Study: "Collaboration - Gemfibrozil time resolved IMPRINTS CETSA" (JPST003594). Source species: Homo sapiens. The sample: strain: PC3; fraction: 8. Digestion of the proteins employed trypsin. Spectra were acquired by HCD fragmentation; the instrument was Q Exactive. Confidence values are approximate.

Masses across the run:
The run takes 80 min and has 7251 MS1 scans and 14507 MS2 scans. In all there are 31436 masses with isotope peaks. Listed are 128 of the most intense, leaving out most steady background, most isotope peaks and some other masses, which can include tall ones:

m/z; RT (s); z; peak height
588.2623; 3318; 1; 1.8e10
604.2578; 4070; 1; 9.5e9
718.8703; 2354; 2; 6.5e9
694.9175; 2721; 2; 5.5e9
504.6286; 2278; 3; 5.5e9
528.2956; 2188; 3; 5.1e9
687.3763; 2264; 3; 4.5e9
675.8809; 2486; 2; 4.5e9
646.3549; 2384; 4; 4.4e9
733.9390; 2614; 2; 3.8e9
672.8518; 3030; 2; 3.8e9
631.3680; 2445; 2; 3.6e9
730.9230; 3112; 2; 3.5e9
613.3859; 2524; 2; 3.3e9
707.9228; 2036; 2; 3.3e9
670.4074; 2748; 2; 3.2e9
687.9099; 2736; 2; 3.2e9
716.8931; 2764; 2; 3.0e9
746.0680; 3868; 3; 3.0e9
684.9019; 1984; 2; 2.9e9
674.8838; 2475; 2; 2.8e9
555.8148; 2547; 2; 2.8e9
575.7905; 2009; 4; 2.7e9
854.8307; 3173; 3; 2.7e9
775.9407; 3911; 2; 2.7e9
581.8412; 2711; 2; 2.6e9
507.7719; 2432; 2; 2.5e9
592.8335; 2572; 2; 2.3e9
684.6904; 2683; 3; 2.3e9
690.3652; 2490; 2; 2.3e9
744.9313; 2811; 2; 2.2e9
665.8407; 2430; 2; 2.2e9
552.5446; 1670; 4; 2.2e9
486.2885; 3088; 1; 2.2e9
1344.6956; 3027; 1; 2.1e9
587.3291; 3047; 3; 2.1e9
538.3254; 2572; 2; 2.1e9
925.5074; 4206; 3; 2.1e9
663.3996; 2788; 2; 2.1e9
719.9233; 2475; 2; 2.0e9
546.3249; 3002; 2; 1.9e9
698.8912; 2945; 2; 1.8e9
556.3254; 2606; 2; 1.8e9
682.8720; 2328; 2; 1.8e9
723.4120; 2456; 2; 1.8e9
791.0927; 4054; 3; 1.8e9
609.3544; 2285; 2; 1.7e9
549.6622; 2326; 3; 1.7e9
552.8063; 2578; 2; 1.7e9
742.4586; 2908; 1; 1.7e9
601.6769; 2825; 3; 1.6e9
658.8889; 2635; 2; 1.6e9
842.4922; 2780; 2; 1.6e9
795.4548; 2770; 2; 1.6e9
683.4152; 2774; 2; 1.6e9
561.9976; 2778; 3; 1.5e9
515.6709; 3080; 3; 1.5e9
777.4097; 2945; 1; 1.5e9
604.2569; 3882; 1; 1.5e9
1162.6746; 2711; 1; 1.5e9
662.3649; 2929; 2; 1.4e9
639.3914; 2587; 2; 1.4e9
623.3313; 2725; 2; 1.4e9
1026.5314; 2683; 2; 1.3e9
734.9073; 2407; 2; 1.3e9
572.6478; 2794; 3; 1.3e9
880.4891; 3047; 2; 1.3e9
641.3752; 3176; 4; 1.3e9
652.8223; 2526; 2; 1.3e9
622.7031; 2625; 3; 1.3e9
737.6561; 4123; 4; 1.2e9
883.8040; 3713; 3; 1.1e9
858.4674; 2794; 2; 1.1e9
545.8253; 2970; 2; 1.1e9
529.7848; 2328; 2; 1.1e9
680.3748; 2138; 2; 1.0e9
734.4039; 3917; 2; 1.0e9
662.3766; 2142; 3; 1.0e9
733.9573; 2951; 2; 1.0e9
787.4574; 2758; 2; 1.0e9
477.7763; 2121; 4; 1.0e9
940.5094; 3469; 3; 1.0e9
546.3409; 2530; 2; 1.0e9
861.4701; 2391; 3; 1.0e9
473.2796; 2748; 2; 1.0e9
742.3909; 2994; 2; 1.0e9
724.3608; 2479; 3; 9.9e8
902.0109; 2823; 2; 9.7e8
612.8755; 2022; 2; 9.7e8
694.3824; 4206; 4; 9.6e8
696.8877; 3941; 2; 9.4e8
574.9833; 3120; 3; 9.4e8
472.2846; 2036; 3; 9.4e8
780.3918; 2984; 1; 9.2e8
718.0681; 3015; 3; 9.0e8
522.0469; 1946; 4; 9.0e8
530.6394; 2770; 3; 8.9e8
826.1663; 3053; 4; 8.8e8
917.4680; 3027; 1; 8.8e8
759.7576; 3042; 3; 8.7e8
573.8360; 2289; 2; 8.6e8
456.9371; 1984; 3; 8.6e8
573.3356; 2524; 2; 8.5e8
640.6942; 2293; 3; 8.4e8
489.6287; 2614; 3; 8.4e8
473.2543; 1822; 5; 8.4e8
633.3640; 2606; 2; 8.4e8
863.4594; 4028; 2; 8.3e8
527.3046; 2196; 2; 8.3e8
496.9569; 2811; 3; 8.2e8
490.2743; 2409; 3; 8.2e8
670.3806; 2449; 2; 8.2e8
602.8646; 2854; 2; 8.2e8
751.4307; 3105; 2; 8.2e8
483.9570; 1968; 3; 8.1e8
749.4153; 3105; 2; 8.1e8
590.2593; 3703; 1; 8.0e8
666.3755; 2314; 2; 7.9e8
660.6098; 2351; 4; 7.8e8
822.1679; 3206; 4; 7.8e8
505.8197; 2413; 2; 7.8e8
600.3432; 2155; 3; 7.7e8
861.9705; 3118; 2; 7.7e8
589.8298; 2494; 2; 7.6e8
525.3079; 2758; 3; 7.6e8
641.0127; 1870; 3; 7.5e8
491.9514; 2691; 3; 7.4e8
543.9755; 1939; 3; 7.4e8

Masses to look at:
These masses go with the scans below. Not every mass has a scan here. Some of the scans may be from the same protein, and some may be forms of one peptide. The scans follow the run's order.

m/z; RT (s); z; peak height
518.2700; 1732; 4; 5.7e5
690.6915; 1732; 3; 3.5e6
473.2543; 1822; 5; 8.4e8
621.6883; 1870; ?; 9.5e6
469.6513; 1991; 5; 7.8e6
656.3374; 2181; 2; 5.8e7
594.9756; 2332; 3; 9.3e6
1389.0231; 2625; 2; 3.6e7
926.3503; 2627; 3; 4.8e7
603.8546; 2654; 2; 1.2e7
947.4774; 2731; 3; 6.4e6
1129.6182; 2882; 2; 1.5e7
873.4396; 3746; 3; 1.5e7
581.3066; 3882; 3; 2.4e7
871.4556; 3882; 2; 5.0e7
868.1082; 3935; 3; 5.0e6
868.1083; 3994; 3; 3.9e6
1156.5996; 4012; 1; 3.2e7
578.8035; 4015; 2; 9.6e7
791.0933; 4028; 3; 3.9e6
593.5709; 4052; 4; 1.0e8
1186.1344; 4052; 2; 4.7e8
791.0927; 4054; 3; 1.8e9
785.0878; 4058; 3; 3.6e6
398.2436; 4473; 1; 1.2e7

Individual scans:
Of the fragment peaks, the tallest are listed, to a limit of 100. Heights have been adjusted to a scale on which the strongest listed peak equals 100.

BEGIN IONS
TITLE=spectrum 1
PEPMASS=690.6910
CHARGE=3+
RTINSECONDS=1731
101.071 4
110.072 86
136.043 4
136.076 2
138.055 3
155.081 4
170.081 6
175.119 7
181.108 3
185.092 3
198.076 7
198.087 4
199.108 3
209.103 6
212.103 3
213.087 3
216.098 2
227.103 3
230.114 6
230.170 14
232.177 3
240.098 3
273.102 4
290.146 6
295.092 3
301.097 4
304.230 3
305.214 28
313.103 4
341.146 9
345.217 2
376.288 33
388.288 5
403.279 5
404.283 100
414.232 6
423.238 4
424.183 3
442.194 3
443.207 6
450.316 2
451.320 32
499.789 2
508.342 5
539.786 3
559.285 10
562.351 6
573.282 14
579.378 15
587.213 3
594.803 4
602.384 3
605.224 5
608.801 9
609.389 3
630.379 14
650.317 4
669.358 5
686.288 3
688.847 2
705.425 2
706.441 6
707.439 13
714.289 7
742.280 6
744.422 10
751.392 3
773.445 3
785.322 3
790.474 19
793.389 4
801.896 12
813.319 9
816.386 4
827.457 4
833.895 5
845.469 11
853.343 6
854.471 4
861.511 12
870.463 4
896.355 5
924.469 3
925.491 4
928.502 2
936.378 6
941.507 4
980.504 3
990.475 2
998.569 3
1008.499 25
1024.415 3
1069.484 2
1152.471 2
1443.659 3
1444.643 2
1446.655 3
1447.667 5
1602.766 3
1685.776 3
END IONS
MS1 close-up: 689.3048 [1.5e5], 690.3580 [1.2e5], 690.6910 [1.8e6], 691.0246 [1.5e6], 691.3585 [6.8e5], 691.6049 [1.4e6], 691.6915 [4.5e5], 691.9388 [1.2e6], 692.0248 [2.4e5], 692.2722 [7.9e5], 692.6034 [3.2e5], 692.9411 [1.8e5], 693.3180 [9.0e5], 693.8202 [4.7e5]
Interpreted peaks:
451.320 → y1
579.378 → y2
707.439 → y3
854.471 → y4
833.895 → y11²⁺
404.283 → b1
630.379 → b3
744.422 → b4
845.469 → b5
1008.499 → b6
573.282 → b7²⁺
608.801 → b8²⁺
562.351 → y2-NH3
790.474 → y4-CH4SO
861.511 → y5-CH4SO
998.569 → y6-CH4SO
801.896 → y11-CH4SO²⁺
827.457 → b5-H2O
376.288 → a1
602.384 → a3
980.504 → a6
669.358 → precursor-CH4SO³⁺
181.108 → internal HA-CO
198.087 → internal NT-H2O
199.108 → internal PE-CO
209.103 → internal HA
216.098 → internal NT
227.103 → internal PE
273.102 → internal M(+31.99)H-CO
301.097 → internal M(+31.99)H
341.146 → internal PEN
442.194 → internal PENT
605.224 → internal PENTM(+31.99)
742.280 → internal PENTM(+31.99)H
101.071 → imm Q
110.072 → imm H
305.214 → tag ion
Matches:
1. (+304.21)-VPENTM(+31.99)HAM(+15.99)QQK(+304.21)	0.90
Protein: Alpha-actinin-1 (ACTN1, P12814)

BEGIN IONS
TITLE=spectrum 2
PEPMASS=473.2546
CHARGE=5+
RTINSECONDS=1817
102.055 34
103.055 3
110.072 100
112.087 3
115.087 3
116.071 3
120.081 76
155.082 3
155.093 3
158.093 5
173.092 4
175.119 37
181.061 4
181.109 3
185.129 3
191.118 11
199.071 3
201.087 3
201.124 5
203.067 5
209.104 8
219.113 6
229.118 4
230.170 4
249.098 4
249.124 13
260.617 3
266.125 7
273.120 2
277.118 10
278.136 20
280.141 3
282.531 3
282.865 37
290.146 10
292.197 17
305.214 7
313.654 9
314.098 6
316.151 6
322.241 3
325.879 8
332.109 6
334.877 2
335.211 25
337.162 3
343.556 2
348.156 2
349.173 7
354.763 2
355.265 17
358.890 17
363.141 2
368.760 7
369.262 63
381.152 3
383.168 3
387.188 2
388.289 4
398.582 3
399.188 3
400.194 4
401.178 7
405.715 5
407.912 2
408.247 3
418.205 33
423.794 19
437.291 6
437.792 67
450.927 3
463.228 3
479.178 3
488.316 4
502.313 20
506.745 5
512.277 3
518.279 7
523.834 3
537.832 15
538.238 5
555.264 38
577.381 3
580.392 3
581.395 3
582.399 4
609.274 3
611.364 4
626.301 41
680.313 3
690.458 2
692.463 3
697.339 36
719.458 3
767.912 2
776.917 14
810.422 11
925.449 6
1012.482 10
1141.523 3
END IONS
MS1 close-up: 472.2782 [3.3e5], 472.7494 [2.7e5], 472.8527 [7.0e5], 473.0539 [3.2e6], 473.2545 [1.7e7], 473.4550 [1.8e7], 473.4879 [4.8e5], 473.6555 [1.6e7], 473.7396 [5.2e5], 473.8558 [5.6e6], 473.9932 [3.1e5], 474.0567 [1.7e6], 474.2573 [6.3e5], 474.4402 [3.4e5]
Interpreted peaks:
175.119 → y1
290.146 → y2
418.205 → y3
555.264 → y4
278.136 → y4²⁺
626.301 → y5
313.654 → y5²⁺
697.339 → y6
349.173 → y6²⁺
810.422 → y7
405.715 → y7²⁺
925.449 → y8
463.228 → y8²⁺
1012.482 → y9
506.745 → y9²⁺
1141.523 → y10
680.313 → y12²⁺
369.262 → b1²⁺
437.792 → b2²⁺
292.197 → b2³⁺
502.313 → b3²⁺
335.211 → b3³⁺
537.832 → b4²⁺
358.890 → b4³⁺
611.364 → b5²⁺
407.912 → b5³⁺
450.927 → b6³⁺
776.917 → b8²⁺
518.279 → b8³⁺
158.093 → y1-NH3
273.120 → y2-NH3
400.194 → y3-H2O
401.178 → y3-NH3
538.238 → y4-NH3
609.274 → y5-NH3
767.912 → b8-H2O²⁺
173.092 → internal EA-CO
181.109 → internal AH-CO
185.129 → internal LA
191.118 → internal AF-CO
201.087 → internal EA
201.124 → internal DL-CO
203.067 → internal SD
209.104 → internal AH
219.113 → internal AF
229.118 → internal DL
249.124 → internal FE-CO
266.125 → internal HQ
277.118 → internal FE
280.141 → internal AAH
314.098 → internal ESD-H2O
316.151 → internal SDL
332.109 → internal ESD
337.162 → internal AHQ
348.156 → internal EAF
381.152 → internal HQD
387.188 → internal SDLA
479.178 → internal FESD
102.055 → imm E
110.072 → imm H
112.087 → imm R-NH3
120.081 → imm F
305.214 → tag ion
408.247 → b5³⁺ iso1
Matches:
1. (+304.21)-K(+304.21)HEAFESDLAAHQDR	0.99
Protein: Alpha-actinin-1 (ACTN1, P12814) (or a close relative)

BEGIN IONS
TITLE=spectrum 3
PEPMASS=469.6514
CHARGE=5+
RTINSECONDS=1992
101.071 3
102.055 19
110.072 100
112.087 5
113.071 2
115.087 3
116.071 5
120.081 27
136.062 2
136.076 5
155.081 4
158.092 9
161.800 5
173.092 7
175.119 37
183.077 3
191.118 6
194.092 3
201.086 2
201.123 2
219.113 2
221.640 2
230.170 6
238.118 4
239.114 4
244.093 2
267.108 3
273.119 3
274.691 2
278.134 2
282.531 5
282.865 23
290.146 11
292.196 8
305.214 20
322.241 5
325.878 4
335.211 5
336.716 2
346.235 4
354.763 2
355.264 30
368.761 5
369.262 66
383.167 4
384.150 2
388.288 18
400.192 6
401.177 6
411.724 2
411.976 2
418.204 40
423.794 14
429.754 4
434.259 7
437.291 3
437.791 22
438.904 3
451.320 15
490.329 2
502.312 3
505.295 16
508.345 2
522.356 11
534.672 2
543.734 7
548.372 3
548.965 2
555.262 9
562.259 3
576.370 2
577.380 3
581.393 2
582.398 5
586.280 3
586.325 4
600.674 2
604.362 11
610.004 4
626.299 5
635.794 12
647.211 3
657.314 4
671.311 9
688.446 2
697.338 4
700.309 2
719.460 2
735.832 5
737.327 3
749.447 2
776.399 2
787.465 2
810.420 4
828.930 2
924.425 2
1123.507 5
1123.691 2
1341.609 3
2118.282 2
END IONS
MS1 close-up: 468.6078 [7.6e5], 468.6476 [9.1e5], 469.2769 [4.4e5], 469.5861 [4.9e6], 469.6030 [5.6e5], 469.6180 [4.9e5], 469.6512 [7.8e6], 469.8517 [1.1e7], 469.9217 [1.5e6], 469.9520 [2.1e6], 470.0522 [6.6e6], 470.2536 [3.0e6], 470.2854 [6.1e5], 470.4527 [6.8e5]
Interpreted peaks:
175.119 → y1
290.146 → y2
418.204 → y3
555.262 → y4
278.134 → y4²⁺
626.299 → y5
697.338 → y6
810.420 → y7
1123.507 → y10
562.259 → y10²⁺
635.794 → y11²⁺
1341.609 → y12
671.311 → y12²⁺
735.832 → y13²⁺
369.262 → b1²⁺
437.791 → b2²⁺
292.196 → b2³⁺
502.312 → b3²⁺
335.211 → b3³⁺
158.092 → y1-NH3
273.119 → y2-NH3
400.192 → y3-H2O
401.177 → y3-NH3
173.092 → internal EA-CO
183.077 → internal EA-H2O
191.118 → internal AF-CO
201.086 → internal EA
219.113 → internal AF
239.114 → internal HE-CO
244.093 → internal QD
267.108 → internal HE
101.071 → imm Q
102.055 → imm E
110.072 → imm H
112.087 → imm R-NH3
120.081 → imm F
305.214 → tag ion
Matches:
1. (+304.21)-K(+304.21)HEAFES(-18.01)DLAAHQDR	0.50
2. (+304.21)-K(+304.21)HEAFESD(-18.01)LAAHQDR	0.35
3. something else	0.15
Positional isomers that this scan does not fully resolve.
Protein: Alpha-actinin-1 (ACTN1, P12814) (or a close relative)

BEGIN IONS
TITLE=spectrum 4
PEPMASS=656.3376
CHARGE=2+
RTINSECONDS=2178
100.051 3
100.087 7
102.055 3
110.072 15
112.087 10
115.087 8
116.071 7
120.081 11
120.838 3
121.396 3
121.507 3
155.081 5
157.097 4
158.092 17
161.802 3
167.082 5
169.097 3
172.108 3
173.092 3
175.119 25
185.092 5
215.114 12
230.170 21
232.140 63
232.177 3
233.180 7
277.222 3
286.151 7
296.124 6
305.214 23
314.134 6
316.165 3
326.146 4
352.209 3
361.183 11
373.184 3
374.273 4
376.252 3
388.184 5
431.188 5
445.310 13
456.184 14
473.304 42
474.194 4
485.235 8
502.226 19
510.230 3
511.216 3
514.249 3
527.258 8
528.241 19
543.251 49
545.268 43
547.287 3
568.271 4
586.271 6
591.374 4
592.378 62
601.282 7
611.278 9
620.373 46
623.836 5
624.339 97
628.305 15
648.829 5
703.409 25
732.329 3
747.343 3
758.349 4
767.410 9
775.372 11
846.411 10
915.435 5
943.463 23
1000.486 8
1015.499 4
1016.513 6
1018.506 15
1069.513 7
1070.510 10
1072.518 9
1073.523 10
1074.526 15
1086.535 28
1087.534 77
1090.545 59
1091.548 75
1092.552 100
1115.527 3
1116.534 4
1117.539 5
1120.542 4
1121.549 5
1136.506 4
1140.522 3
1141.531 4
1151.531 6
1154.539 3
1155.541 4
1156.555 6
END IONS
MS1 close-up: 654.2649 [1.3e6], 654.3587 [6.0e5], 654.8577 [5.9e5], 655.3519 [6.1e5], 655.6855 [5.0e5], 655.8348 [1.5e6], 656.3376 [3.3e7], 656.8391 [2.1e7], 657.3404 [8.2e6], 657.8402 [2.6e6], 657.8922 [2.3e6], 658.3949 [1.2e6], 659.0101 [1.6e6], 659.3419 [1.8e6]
Interpreted peaks:
175.119 → y1
232.140 → y2
361.183 → y3
545.268 → y5
473.304 → b2
620.373 → b3
767.410 → b4
158.092 → y1-NH3
215.114 → y2-NH3
431.188 → y4-NH3
527.258 → y5-H2O
528.241 → y5-NH3
628.305 → y6-CH4SO
775.372 → y7-CH4SO
846.411 → y8-CH4SO
703.409 → b4-CH4SO
374.273 → a1
445.310 → a2
592.378 → a3
624.339 → precursor-CH4SO²⁺
296.124 → internal PSE-H2O
314.134 → internal PSE
102.055 → imm E
112.087 → imm R-NH3
120.081 → imm F
305.214 → tag ion
Matches:
1. (+304.21)-PAFM(+15.99)PSEGR	0.99
Protein: Alpha-actinin-1 (ACTN1, P12814)

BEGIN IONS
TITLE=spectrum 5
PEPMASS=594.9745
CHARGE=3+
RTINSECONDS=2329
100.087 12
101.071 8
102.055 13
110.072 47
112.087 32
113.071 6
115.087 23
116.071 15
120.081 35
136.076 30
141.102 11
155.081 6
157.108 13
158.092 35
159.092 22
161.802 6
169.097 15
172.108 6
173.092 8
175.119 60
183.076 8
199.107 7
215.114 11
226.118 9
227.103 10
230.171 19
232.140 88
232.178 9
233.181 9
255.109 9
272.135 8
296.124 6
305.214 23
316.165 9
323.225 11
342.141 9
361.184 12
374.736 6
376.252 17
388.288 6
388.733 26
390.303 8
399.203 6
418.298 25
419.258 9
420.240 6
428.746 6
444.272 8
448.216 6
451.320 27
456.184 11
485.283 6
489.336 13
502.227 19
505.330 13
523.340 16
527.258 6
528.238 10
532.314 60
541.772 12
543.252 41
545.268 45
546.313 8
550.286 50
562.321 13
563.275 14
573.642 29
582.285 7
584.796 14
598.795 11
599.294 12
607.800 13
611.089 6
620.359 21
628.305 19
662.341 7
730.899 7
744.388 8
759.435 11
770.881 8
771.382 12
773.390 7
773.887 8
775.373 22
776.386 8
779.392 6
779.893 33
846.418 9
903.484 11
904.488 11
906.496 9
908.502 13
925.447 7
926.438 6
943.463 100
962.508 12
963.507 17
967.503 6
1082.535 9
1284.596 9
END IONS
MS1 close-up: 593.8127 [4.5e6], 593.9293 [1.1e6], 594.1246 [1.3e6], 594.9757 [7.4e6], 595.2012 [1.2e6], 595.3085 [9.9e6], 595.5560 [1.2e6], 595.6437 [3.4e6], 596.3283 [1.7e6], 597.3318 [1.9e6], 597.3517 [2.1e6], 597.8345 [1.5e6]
Relative to scan 4, this peptide measures about 471.24 Da heavier. Recurring here: that scan's y1, y2, y3 and y5.
Interpreted peaks:
175.119 → y1
232.140 → y2
361.184 → y3
448.216 → y4
545.268 → y5
582.285 → y10²⁺
418.298 → b1
505.330 → b2
620.359 → b3
388.733 → b4²⁺
546.313 → b7²⁺
776.386 → b11²⁺
157.108 → y1-H2O
158.092 → y1-NH3
215.114 → y2-NH3
527.258 → y5-H2O
528.238 → y5-NH3
628.305 → y6-CH4SO
775.373 → y7-CH4SO
943.463 → y9-CH4SO
550.286 → y10-CH4SO²⁺
759.435 → b4-NH3
428.746 → b5-NH3²⁺
390.303 → a1
573.642 → precursor-CH4SO³⁺
316.165 → internal PAF
102.055 → imm E
112.087 → imm R-NH3
120.081 → imm F
305.214 → tag ion
Matches:
1. (+304.21)-LSN(+0.98)RPAFM(+15.99)PSEGR	0.99
Protein: Alpha-actinin-1 (ACTN1, P12814)

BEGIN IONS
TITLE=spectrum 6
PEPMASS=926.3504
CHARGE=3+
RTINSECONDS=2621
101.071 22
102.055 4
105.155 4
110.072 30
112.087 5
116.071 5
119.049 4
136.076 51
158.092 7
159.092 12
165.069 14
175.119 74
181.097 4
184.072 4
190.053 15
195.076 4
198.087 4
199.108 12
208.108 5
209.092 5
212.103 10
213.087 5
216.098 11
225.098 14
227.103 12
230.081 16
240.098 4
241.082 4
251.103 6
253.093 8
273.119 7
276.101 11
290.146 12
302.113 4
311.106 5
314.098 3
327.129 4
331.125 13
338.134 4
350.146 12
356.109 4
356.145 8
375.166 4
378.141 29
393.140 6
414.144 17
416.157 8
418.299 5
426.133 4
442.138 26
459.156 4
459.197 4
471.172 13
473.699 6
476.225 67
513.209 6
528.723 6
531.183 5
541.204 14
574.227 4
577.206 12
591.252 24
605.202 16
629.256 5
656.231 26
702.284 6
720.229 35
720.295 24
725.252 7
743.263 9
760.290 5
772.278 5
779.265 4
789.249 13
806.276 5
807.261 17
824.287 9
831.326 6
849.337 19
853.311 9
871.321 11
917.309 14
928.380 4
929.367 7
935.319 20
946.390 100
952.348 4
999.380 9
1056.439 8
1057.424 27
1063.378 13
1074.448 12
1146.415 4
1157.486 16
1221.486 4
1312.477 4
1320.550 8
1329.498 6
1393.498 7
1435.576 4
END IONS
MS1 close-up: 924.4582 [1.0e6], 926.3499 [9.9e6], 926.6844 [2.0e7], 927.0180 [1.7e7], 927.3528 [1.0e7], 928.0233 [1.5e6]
Interpreted peaks:
175.119 → y1
290.146 → y2
476.225 → y3
591.252 → y4
720.295 → y5
849.337 → y6
946.390 → y7
473.699 → y7²⁺
1074.448 → y8
1221.486 → y9
190.053 → b1
442.138 → b3
605.202 → b4
720.229 → b5
807.261 → b6
935.319 → b7
1063.378 → b8
1393.498 → b11
158.092 → y1-NH3
273.119 → y2-NH3
459.197 → y3-NH3
574.227 → y4-NH3
702.284 → y5-H2O
831.326 → y6-H2O
928.380 → y7-H2O
929.367 → y7-NH3
1056.439 → y8-H2O
1057.424 → y8-NH3
528.723 → y8-H2O²⁺
1157.486 → y9-CH4SO
1320.550 → y10-CH4SO
1435.576 → y11-CH4SO
241.082 → b2-CH4SO
378.141 → b3-CH4SO
541.204 → b4-CH4SO
656.231 → b5-CH4SO
743.263 → b6-CH4SO
789.249 → b6-H2O
871.321 → b7-CH4SO
917.309 → b7-H2O
459.156 → b7-H2O²⁺
999.380 → b8-CH4SO
1146.415 → b9-H2O
1329.498 → b11-CH4SO
414.144 → a3
577.206 → a4
779.265 → a6
198.087 → internal SQ-H2O
199.108 → internal PE-CO
209.092 → internal PE-H2O
216.098 → internal SQ
225.098 → internal DH-CO
227.103 → internal PE
253.093 → internal DH
276.101 → internal M(+15.99)Q
302.113 → internal DW
311.106 → internal YM(+15.99)
331.125 → internal DSQ
338.134 → internal PEE-H2O
356.145 → internal PEE
393.140 → internal NDY
416.157 → internal DHY
426.133 → internal DYM(+15.99)
471.172 → internal PEED
531.183 → internal DHYD
772.278 → internal PEEDWD
101.071 → imm Q
102.055 → imm E
110.072 → imm H
112.087 → imm R-NH3
136.076 → imm Y
159.092 → imm W
Matches:
1. (+42.01)-M(+15.99)DHYDSQQTNDYM(+15.99)QPEEDWDR	0.99
Protein: Alpha-actinin-1 (ACTN1, P12814)

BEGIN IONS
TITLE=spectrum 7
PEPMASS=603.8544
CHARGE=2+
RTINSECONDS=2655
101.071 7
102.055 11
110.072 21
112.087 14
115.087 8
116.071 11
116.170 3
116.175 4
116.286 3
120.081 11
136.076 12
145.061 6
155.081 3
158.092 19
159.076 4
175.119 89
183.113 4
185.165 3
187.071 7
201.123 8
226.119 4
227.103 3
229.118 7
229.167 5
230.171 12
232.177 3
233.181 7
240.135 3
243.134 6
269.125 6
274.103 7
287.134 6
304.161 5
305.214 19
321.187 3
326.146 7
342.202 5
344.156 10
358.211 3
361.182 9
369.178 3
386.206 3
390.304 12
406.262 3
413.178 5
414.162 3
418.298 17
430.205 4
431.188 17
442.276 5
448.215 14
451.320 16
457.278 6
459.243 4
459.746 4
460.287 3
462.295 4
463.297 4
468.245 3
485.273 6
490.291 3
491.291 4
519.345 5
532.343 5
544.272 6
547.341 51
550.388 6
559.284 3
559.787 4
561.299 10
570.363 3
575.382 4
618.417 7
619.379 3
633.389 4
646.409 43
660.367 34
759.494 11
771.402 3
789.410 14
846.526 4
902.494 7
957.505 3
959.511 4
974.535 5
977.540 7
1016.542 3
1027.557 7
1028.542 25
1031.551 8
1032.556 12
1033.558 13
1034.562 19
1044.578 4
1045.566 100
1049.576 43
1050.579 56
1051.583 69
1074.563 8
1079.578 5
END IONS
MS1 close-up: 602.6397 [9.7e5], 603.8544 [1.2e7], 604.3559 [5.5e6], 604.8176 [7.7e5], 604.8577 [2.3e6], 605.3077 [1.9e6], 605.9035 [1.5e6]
Interpreted peaks:
175.119 → y1
304.161 → y2
361.182 → y3
448.215 → y4
561.299 → y5
660.367 → y6
789.410 → y7
418.298 → b1
547.341 → b2
646.409 → b3
759.494 → b4
846.526 → b5
158.092 → y1-NH3
287.134 → y2-NH3
344.156 → y3-NH3
430.205 → y4-H2O
431.188 → y4-NH3
544.272 → y5-NH3
771.402 → y7-H2O
386.206 → y7-H2O²⁺
390.304 → a1
519.345 → a2
618.417 → a3
274.103 → internal SGE
342.202 → internal EVI
102.055 → imm E
112.087 → imm R-NH3
305.214 → tag ion
Matches:
1. (+304.21)-LEVISGER	0.85
2. (+304.21)-LEVLSGER	0.15
I/L variants: identical fragment masses.
Protein: Alpha-actinin-1 (ACTN1, P12814) (or a close relative)

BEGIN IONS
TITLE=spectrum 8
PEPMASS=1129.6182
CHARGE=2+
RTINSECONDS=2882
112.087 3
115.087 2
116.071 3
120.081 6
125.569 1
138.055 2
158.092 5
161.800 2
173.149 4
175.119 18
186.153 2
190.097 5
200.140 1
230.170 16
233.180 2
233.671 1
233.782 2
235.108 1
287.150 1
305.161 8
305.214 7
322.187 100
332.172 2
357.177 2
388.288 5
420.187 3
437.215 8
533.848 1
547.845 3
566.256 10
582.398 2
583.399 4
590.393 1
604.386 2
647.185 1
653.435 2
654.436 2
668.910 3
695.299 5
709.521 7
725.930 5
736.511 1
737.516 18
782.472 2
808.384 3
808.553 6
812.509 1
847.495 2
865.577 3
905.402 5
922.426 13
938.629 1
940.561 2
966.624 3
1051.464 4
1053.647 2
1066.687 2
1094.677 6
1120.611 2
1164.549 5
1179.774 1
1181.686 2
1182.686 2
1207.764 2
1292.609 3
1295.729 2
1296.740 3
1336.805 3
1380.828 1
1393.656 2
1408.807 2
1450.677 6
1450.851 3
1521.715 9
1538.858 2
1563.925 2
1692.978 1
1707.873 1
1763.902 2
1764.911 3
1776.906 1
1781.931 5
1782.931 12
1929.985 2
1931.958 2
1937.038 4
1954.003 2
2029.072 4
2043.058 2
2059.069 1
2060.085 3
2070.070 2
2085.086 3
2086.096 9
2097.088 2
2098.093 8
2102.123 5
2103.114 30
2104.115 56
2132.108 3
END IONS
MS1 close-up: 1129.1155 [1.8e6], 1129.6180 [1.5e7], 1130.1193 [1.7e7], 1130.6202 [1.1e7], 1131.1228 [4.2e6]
Interpreted peaks:
175.119 → y1
322.187 → y2
437.215 → y3
566.256 → y4
695.299 → y5
808.384 → y6
922.426 → y7
1051.464 → y8
1164.549 → y9
1292.609 → y10
1393.656 → y11
1450.677 → y12
1521.715 → y13
737.516 → b1
808.553 → b2
865.577 → b3
966.624 → b4
1094.677 → b5
1207.764 → b6
1336.805 → b7
668.910 → b7²⁺
1450.851 → b8
725.930 → b8²⁺
1563.925 → b9
782.472 → b9²⁺
1692.978 → b10
1937.038 → b12
158.092 → y1-NH3
305.161 → y2-NH3
420.187 → y3-NH3
905.402 → y7-NH3
709.521 → a1
938.629 → a4
1066.687 → a5
1179.774 → a6
1120.611 → precursor-H2O²⁺
357.177 → internal IEN
112.087 → imm R-NH3
120.081 → imm F
305.214 → tag ion
Matches:
1. (+304.21)-K(+304.21)AGTQIENIEEDFR	0.99
Protein: Alpha-actinin-1 (ACTN1, P12814) (or a close relative)

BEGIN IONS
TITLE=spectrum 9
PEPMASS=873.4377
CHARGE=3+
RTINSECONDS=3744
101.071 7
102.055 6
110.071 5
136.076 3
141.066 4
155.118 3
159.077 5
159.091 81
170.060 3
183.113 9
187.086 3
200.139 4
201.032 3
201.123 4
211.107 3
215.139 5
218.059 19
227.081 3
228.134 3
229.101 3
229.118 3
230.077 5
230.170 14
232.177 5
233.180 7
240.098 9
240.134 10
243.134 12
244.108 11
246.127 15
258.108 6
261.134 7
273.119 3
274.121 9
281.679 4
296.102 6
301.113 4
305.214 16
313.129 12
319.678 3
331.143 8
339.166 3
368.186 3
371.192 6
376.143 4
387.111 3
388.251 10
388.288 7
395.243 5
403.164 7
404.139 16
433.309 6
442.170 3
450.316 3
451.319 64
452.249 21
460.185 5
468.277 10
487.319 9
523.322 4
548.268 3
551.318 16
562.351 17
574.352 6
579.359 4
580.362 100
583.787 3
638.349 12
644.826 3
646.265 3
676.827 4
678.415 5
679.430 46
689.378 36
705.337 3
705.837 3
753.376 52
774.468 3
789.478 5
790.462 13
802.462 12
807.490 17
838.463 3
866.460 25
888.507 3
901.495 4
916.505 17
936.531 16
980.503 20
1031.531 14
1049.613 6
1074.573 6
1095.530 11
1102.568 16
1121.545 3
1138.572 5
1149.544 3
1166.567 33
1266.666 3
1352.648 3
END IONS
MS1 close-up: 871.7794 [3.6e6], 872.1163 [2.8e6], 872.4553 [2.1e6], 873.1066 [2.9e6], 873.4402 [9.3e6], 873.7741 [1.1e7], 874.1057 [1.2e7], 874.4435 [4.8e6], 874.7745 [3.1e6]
Interpreted peaks:
451.319 → y1
580.362 → y2
679.430 → y3
807.490 → y4
936.531 → y5
1049.613 → y6
1266.666 → y8
452.249 → b1
551.318 → b2
638.349 → b3
753.376 → b4
866.460 → b5
980.503 → b6
1095.530 → b7
1166.567 → b8
1352.648 → b9
433.309 → y1-H2O
562.351 → y2-H2O
281.679 → y2-H2O²⁺
789.478 → y4-H2O
790.462 → y4-NH3
395.243 → y4-H2O²⁺
487.319 → b2-CH4SO
574.352 → b3-CH4SO
689.378 → b4-CH4SO
802.462 → b5-CH4SO
916.505 → b6-CH4SO
1031.531 → b7-CH4SO
1102.568 → b8-CH4SO
1149.544 → b8-NH3
523.322 → a2
838.463 → a5
1138.572 → a8
200.139 → internal IN-CO
201.123 → internal DI-CO
215.139 → internal LE-CO
218.059 → internal GC(+57.02)
228.134 → internal IN
229.118 → internal DI
230.077 → internal NN(+0.98)
240.098 → internal EQ-H2O
243.134 → internal LE
244.108 → internal WG
246.127 → internal C(+57.02)L-CO
258.108 → internal EQ
274.121 → internal C(+57.02)L
301.113 → internal NN(+0.98)A
331.143 → internal GC(+57.02)L
371.192 → internal LEQ
403.164 → internal C(+57.02)LE
404.139 → internal WGC(+57.02)
460.185 → internal GC(+57.02)LE
101.071 → imm Q
102.055 → imm E
159.091 → imm W
305.214 → tag ion
Matches:
1. (+304.21)-M(+15.99)VSDINN(+0.98)AWGC(+57.02)LEQVEK(+304.21)	0.98
Protein: Alpha-actinin-1 (ACTN1, P12814)

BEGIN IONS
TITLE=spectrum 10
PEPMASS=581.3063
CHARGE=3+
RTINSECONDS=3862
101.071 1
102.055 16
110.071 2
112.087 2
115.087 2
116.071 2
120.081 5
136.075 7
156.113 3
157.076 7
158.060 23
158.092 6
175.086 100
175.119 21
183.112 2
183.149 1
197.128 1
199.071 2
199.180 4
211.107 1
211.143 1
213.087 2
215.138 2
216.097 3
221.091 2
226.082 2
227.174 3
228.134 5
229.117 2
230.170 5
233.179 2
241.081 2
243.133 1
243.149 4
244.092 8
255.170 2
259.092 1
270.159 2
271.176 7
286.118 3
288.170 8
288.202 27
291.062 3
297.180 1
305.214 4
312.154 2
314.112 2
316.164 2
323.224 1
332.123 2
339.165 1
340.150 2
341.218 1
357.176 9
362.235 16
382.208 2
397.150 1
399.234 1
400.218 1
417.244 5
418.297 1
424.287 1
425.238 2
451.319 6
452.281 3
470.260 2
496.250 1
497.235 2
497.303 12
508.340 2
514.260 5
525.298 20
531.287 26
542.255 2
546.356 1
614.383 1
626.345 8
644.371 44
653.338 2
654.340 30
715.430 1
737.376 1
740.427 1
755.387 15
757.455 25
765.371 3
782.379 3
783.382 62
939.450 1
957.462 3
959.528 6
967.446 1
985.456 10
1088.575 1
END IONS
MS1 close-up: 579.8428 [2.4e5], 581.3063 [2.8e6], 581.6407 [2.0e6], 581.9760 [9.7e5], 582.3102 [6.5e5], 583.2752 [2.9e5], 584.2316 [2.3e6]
Interpreted peaks:
175.119 → y1
288.202 → y2
417.244 → y3
531.287 → y4
644.371 → y5
757.455 → y6
959.528 → y7
1088.575 → y8
362.235 → b1
525.298 → b2
654.340 → b3
783.382 → b4
985.456 → b5
158.092 → y1-NH3
271.176 → y2-NH3
399.234 → y3-H2O
400.218 → y3-NH3
514.260 → y4-NH3
740.427 → y6-NH3
765.371 → b4-H2O
967.446 → b5-H2O
497.303 → a2
626.345 → a3
755.387 → a4
957.462 → a5
199.180 → internal LL-CO
215.138 → internal EI-CO
216.097 → internal NE-CO
226.082 → internal NE-H2O
227.174 → internal LL
228.134 → internal LN
241.081 → internal EE-H2O
243.133 → internal EI
244.092 → internal NE
259.092 → internal EE
288.170 → internal W(+15.99)L-CO
314.112 → internal EW(+15.99)-H2O
316.164 → internal W(+15.99)L
332.123 → internal EW(+15.99)
339.165 → internal LNE-H2O
341.218 → internal LLN
357.176 → internal LNE
470.260 → internal LLNE
102.055 → imm E
112.087 → imm R-NH3
136.075 → imm Y
305.214 → tag ion
Matches:
1. (+304.21)-GYEEW(+15.99)LLNEIR	0.90
Protein: Alpha-actinin-1 (ACTN1, P12814) (or a close relative)

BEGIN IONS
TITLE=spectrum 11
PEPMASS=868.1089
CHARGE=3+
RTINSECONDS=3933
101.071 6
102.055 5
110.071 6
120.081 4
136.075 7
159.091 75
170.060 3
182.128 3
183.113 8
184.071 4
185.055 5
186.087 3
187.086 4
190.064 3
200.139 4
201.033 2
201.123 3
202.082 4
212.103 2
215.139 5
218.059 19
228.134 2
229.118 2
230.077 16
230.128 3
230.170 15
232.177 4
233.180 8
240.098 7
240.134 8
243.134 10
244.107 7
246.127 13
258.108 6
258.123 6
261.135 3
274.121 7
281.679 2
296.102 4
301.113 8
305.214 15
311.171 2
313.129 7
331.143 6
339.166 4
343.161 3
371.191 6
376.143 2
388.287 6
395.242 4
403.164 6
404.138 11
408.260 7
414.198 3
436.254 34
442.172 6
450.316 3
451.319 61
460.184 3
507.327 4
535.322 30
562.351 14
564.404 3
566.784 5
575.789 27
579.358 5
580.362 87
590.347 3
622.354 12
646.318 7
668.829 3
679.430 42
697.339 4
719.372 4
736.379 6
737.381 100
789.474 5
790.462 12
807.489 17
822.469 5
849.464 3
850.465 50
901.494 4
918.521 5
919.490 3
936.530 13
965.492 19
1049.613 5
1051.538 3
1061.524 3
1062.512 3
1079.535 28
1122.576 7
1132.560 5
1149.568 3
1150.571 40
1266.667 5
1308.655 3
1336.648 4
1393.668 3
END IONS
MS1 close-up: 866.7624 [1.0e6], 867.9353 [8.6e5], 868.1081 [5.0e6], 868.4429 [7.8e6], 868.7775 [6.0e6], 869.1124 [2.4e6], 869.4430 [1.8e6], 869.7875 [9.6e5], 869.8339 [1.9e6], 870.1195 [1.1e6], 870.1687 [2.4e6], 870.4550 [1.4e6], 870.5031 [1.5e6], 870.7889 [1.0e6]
Against scan 9, this peptide measures about 15.99 Da lighter. Shared peaks include scan 9's y1, y2, y3, y4, y5, y6 and y8. Shifted by that mass: scan 9's b1 to 436.254, b2 to 535.322, b3 to 622.354, b4 to 737.381, b5 to 850.465.
Interpreted peaks:
451.319 → y1
580.362 → y2
679.430 → y3
807.489 → y4
936.530 → y5
1049.613 → y6
1266.667 → y8
436.254 → b1
535.322 → b2
622.354 → b3
737.381 → b4
850.465 → b5
965.492 → b6
1079.535 → b7
1150.571 → b8
1336.648 → b9
1393.668 → b10
562.351 → y2-H2O
281.679 → y2-H2O²⁺
789.474 → y4-H2O
790.462 → y4-NH3
395.242 → y4-H2O²⁺
918.521 → y5-H2O
719.372 → b4-H2O
1061.524 → b7-H2O
1062.512 → b7-NH3
1132.560 → b8-H2O
408.260 → a1
507.327 → a2
822.469 → a5
1051.538 → a7
1122.576 → a8
1308.655 → a9
186.087 → internal NA
190.064 → internal GC(+57.02)-CO
200.139 → internal QV-CO
201.123 → internal DI-CO
202.082 → internal N(+0.98)N-CO
215.139 → internal LE-CO
218.059 → internal GC(+57.02)
228.134 → internal QV
229.118 → internal DI
230.077 → internal N(+0.98)N
230.128 → internal AW-CO
240.098 → internal EQ-H2O
243.134 → internal LE
244.107 → internal WG
246.127 → internal C(+57.02)L-CO
258.108 → internal EQ
258.123 → internal AW
274.121 → internal C(+57.02)L
301.113 → internal N(+0.98)NA
331.143 → internal GC(+57.02)L
343.161 → internal IN(+0.98)N
371.191 → internal LEQ
403.164 → internal C(+57.02)LE
404.138 → internal WGC(+57.02)
414.198 → internal IN(+0.98)NA
460.184 → internal GC(+57.02)LE
101.071 → imm Q
102.055 → imm E
159.091 → imm W
305.214 → tag ion
Matches:
1. (+304.21)-MVSDIN(+0.98)NAWGC(+57.02)LEQVEK(+304.21)	0.98
Protein: Alpha-actinin-1 (ACTN1, P12814)

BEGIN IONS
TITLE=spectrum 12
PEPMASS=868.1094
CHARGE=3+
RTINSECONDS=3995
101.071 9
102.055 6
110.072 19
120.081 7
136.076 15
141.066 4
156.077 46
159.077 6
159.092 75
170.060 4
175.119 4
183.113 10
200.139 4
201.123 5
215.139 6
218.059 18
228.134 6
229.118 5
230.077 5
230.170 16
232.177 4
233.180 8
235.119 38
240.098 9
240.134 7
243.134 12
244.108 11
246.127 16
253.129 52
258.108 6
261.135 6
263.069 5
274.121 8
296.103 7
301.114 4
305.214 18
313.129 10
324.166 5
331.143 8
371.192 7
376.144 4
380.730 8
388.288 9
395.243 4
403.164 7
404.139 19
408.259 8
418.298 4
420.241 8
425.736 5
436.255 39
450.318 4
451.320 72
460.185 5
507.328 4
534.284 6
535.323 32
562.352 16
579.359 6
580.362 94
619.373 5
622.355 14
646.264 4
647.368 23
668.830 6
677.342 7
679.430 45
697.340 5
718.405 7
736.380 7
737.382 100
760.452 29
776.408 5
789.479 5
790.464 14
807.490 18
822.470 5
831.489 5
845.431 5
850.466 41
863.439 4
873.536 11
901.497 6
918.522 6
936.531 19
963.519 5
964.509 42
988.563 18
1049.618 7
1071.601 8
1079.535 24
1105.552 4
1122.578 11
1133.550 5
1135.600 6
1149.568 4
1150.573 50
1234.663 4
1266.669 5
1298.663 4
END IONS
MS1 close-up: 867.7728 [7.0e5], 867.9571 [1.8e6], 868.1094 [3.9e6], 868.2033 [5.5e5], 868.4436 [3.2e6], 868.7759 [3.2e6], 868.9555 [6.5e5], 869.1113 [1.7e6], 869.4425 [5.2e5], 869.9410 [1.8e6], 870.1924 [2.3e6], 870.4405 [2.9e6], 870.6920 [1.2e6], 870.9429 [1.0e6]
The same precursor as scan 11. A modification may sit on another residue here, which would move the fragments between the two sites. Recurring here: that scan's b8, y1, y2, y3, y4, y5, y6 and y8.
Interpreted peaks:
451.320 → y1
580.362 → y2
679.430 → y3
807.490 → y4
936.531 → y5
1049.618 → y6
1266.669 → y8
436.255 → b1
535.323 → b2
622.355 → b3
737.382 → b4
850.466 → b5
964.509 → b6
1079.535 → b7
1150.573 → b8
562.352 → y2-H2O
789.479 → y4-H2O
790.464 → y4-NH3
395.243 → y4-H2O²⁺
918.522 → y5-H2O
1133.550 → b8-NH3
408.259 → a1
507.328 → a2
822.470 → a5
1122.578 → a8
200.139 → internal IN-CO
201.123 → internal DI-CO
215.139 → internal LE-CO
218.059 → internal GC(+57.02)
228.134 → internal IN
229.118 → internal DI
230.077 → internal NN(+0.98)
240.098 → internal EQ-H2O
243.134 → internal LE
244.108 → internal WG
246.127 → internal C(+57.02)L-CO
258.108 → internal EQ
274.121 → internal C(+57.02)L
301.114 → internal NN(+0.98)A
331.143 → internal GC(+57.02)L
371.192 → internal LEQ
403.164 → internal C(+57.02)LE
404.139 → internal WGC(+57.02)
460.185 → internal GC(+57.02)LE
101.071 → imm Q
102.055 → imm E
159.092 → imm W
305.214 → tag ion
Matches:
1. (+304.21)-MVSDINN(+0.98)AWGC(+57.02)LEQVEK(+304.21)	0.98
Protein: Alpha-actinin-1 (ACTN1, P12814)

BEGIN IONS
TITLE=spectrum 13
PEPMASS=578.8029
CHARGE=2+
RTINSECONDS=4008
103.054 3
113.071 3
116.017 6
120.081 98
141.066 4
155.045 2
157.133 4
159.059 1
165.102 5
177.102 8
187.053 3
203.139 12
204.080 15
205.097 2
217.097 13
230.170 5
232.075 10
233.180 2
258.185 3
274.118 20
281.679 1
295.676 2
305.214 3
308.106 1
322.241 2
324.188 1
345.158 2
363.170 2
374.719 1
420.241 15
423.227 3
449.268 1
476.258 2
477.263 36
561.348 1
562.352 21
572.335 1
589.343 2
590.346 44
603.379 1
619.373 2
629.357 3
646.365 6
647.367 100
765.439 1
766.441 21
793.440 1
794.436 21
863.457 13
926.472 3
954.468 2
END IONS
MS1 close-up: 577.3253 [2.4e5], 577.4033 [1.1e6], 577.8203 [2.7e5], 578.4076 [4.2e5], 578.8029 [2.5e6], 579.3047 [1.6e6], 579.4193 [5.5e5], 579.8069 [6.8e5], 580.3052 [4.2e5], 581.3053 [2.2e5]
Interpreted peaks:
203.139 → y2
363.170 → y3
420.241 → b1
477.263 → b2
590.346 → b3
647.367 → b4
794.436 → b5
954.468 → b6
345.158 → y3-H2O
572.335 → b3-H2O
629.357 → b4-H2O
449.268 → a2
562.352 → a3
619.373 → a4
766.441 → a5
926.472 → a6
177.102 → internal GF-CO
204.080 → internal C(+57.02)A-CO
205.097 → internal GF
232.075 → internal C(+57.02)A
308.106 → internal FC(+57.02)
120.081 → imm F
305.214 → tag ion
Matches:
1. (+304.21)-DGLGFC(+57.02)AL	0.99
Protein: Alpha-actinin-1 (ACTN1, P12814)

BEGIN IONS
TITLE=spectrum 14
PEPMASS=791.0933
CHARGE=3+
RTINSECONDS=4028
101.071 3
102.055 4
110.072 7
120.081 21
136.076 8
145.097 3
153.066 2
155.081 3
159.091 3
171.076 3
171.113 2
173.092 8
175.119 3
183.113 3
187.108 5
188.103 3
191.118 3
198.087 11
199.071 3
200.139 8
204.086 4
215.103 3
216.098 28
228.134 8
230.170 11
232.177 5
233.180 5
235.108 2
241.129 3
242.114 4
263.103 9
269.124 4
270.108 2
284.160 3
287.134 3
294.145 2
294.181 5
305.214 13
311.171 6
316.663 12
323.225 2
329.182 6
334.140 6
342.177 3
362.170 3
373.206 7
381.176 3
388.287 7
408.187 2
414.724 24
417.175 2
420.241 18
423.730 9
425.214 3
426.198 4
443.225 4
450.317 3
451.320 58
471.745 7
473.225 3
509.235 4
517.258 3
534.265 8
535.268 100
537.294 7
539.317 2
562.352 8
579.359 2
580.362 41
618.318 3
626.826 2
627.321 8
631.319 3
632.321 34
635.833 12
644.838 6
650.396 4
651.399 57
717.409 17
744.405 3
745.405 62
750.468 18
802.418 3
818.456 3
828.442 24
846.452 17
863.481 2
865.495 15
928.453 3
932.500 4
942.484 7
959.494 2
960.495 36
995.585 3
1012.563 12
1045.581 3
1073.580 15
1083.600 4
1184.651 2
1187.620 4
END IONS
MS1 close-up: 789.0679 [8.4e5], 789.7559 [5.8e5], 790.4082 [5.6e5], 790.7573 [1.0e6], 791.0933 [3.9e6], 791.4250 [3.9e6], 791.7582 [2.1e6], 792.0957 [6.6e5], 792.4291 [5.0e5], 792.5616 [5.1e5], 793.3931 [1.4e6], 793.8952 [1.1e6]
Interpreted peaks:
451.320 → y1
580.362 → y2
651.399 → y3
750.468 → y4
865.495 → y5
1012.563 → y6
1083.600 → y7
1184.651 → y8
420.241 → b1
535.268 → b2
632.321 → b3
745.405 → b4
846.452 → b5
960.495 → b6
1073.580 → b7
1187.620 → b8
562.352 → y2-H2O
517.258 → b2-H2O
828.442 → b5-H2O
942.484 → b6-H2O
717.409 → a4
818.456 → a5
932.500 → a6
1045.581 → a7
145.097 → internal TA-CO
155.081 → internal TA-H2O
171.113 → internal VA
173.092 → internal TA
187.108 → internal DV-CO
188.103 → internal TN-CO
198.087 → internal TN-H2O
200.139 → internal NL-CO
215.103 → internal DV
216.098 → internal TN
228.134 → internal NL
235.108 → internal FD-CO
263.103 → internal FD
269.124 → internal NTA-H2O
287.134 → internal NTA
311.171 → internal LTN-H2O
329.182 → internal LTN
334.140 → internal AFD
342.177 → internal NLN
362.170 → internal FDV
443.225 → internal TNLN
539.317 → internal PLTNL
102.055 → imm E
120.081 → imm F
305.214 → tag ion
Matches:
1. (+304.21)-DDPLTNLNTAFDVAEK(+304.21)	0.99
Protein: Alpha-actinin-1 (ACTN1, P12814)

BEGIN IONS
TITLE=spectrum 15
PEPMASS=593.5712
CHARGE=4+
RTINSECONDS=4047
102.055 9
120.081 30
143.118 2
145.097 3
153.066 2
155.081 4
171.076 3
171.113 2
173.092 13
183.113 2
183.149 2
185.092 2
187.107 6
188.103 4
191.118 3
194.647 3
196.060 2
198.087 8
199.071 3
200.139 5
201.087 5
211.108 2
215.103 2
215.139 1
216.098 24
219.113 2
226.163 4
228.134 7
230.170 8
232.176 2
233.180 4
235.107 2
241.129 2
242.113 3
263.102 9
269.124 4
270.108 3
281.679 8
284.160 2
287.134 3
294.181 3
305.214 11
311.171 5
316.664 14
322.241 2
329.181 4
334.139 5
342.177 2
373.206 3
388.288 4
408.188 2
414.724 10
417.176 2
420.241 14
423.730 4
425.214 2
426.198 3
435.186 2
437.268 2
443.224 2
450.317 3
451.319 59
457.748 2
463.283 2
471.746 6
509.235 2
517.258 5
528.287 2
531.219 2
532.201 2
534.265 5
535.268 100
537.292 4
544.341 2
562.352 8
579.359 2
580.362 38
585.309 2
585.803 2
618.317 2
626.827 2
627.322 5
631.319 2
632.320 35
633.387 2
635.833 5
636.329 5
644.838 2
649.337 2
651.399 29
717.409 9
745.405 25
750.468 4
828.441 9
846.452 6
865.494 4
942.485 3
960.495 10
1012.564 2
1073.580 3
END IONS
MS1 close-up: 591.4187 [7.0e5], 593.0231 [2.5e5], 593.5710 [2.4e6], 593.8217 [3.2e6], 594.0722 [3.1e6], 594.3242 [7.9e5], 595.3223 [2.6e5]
Same neutral mass as scan 14, at another charge and at about the same time. Shared peaks include that scan's b6, b7, y1, y2, y3, y4, y5 and y6.
Interpreted peaks:
451.319 → y1
226.163 → y1²⁺
580.362 → y2
651.399 → y3
750.468 → y4
865.494 → y5
1012.564 → y6
420.241 → b1
535.268 → b2
632.320 → b3
745.405 → b4
846.452 → b5
960.495 → b6
1073.580 → b7
562.352 → y2-H2O
281.679 → y2-H2O²⁺
633.387 → y3-H2O
517.258 → b2-H2O
828.441 → b5-H2O
942.485 → b6-H2O
717.409 → a4
143.118 → internal VA-CO
145.097 → internal TA-CO
155.081 → internal TA-H2O
171.113 → internal VA
173.092 → internal TA
187.107 → internal DV-CO
188.103 → internal TN-CO
191.118 → internal AF-CO
198.087 → internal TN-H2O
200.139 → internal NL-CO
201.087 → internal AE
215.103 → internal DV
215.139 → internal LT
216.098 → internal TN
219.113 → internal AF
228.134 → internal NL
235.107 → internal FD-CO
263.102 → internal FD
269.124 → internal NTA-H2O
287.134 → internal NTA
311.171 → internal LTN-H2O
329.181 → internal LTN
334.139 → internal AFD
342.177 → internal NLN
435.186 → internal TAFD
443.224 → internal TNLN
102.055 → imm E
120.081 → imm F
305.214 → tag ion
Matches:
1. (+304.21)-DDPLTNLNTAFDVAEK(+304.21)	0.99
Protein: Alpha-actinin-1 (ACTN1, P12814)

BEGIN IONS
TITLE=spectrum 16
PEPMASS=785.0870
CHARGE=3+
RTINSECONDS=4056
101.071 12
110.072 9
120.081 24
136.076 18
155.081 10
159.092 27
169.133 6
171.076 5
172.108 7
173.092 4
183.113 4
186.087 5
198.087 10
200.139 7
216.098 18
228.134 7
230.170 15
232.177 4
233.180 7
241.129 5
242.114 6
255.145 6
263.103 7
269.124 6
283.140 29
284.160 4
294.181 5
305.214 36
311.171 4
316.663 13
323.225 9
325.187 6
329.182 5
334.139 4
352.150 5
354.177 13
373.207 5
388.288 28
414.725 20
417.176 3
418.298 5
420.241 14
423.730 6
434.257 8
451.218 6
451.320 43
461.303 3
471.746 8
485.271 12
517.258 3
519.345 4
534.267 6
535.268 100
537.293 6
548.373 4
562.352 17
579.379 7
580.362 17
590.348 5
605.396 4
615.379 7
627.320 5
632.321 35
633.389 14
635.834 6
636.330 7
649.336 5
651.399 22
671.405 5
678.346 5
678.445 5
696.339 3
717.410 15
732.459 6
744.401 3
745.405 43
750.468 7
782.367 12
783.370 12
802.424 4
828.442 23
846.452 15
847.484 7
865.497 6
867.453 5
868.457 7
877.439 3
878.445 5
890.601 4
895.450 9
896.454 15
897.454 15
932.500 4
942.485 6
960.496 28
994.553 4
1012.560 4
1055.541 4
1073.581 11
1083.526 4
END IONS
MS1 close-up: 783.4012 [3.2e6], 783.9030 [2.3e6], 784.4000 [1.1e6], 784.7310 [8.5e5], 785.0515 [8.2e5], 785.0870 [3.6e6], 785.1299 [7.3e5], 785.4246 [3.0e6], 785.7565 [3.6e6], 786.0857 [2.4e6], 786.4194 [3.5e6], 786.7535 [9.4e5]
Interpreted peaks: none
Matches: not identified

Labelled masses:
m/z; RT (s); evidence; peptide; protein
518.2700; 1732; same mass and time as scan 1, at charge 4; (+304.21)-VPENTM(+31.99)HAM(+15.99)QQK(+304.21); ACTN1
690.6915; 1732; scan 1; (+304.21)-VPENTM(+31.99)HAM(+15.99)QQK(+304.21); ACTN1
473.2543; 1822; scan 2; (+304.21)-K(+304.21)HEAFESDLAAHQDR; ACTN1 (or a close relative)
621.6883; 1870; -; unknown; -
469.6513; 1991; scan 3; (+304.21)-K(+304.21)HEAFES(-18.01)DLAAHQDR (site uncertain); ACTN1 (or a close relative)
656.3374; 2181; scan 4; (+304.21)-PAFM(+15.99)PSEGR; ACTN1
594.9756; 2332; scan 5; (+304.21)-LSN(+0.98)RPAFM(+15.99)PSEGR; ACTN1
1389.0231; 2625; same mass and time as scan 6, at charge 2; (+42.01)-M(+15.99)DHYDSQQTNDYM(+15.99)QPEEDWDR; ACTN1
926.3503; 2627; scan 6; (+42.01)-M(+15.99)DHYDSQQTNDYM(+15.99)QPEEDWDR; ACTN1
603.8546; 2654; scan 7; (+304.21)-LEVISGER; ACTN1 (or a close relative)
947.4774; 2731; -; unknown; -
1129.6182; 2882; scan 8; (+304.21)-K(+304.21)AGTQIENIEEDFR; ACTN1 (or a close relative)
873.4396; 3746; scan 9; (+304.21)-M(+15.99)VSDINN(+0.98)AWGC(+57.02)LEQVEK(+304.21); ACTN1
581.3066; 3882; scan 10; (+304.21)-GYEEW(+15.99)LLNEIR; ACTN1 (or a close relative)
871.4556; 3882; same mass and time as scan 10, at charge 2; (+304.21)-GYEEW(+15.99)LLNEIR; ACTN1 (or a close relative)
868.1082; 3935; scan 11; (+304.21)-MVSDIN(+0.98)NAWGC(+57.02)LEQVEK(+304.21); ACTN1
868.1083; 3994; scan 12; (+304.21)-MVSDINN(+0.98)AWGC(+57.02)LEQVEK(+304.21); ACTN1
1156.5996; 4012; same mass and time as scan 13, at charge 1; (+304.21)-DGLGFC(+57.02)AL; ACTN1
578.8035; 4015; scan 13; (+304.21)-DGLGFC(+57.02)AL; ACTN1
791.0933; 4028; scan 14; (+304.21)-DDPLTNLNTAFDVAEK(+304.21); ACTN1
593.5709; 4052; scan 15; (+304.21)-DDPLTNLNTAFDVAEK(+304.21); ACTN1
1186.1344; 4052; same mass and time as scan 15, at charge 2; (+304.21)-DDPLTNLNTAFDVAEK(+304.21); ACTN1
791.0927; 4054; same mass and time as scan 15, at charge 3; (+304.21)-DDPLTNLNTAFDVAEK(+304.21); ACTN1
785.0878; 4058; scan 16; unknown; -
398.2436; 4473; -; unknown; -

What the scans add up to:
- Scans 1, 2, 3, 4, 5, 6, 7, 8, 9, 10, 11, 12, 13, 14 and 15: 11 peptides of Alpha-actinin-1 (ACTN1, P12814). These scans cover residues 1-21, 47-60, 69-76, 175-182, 199-214, 301-312, 347-387 and 436-450 of its 892 residues. 4 of the peptides could also come from a close relative.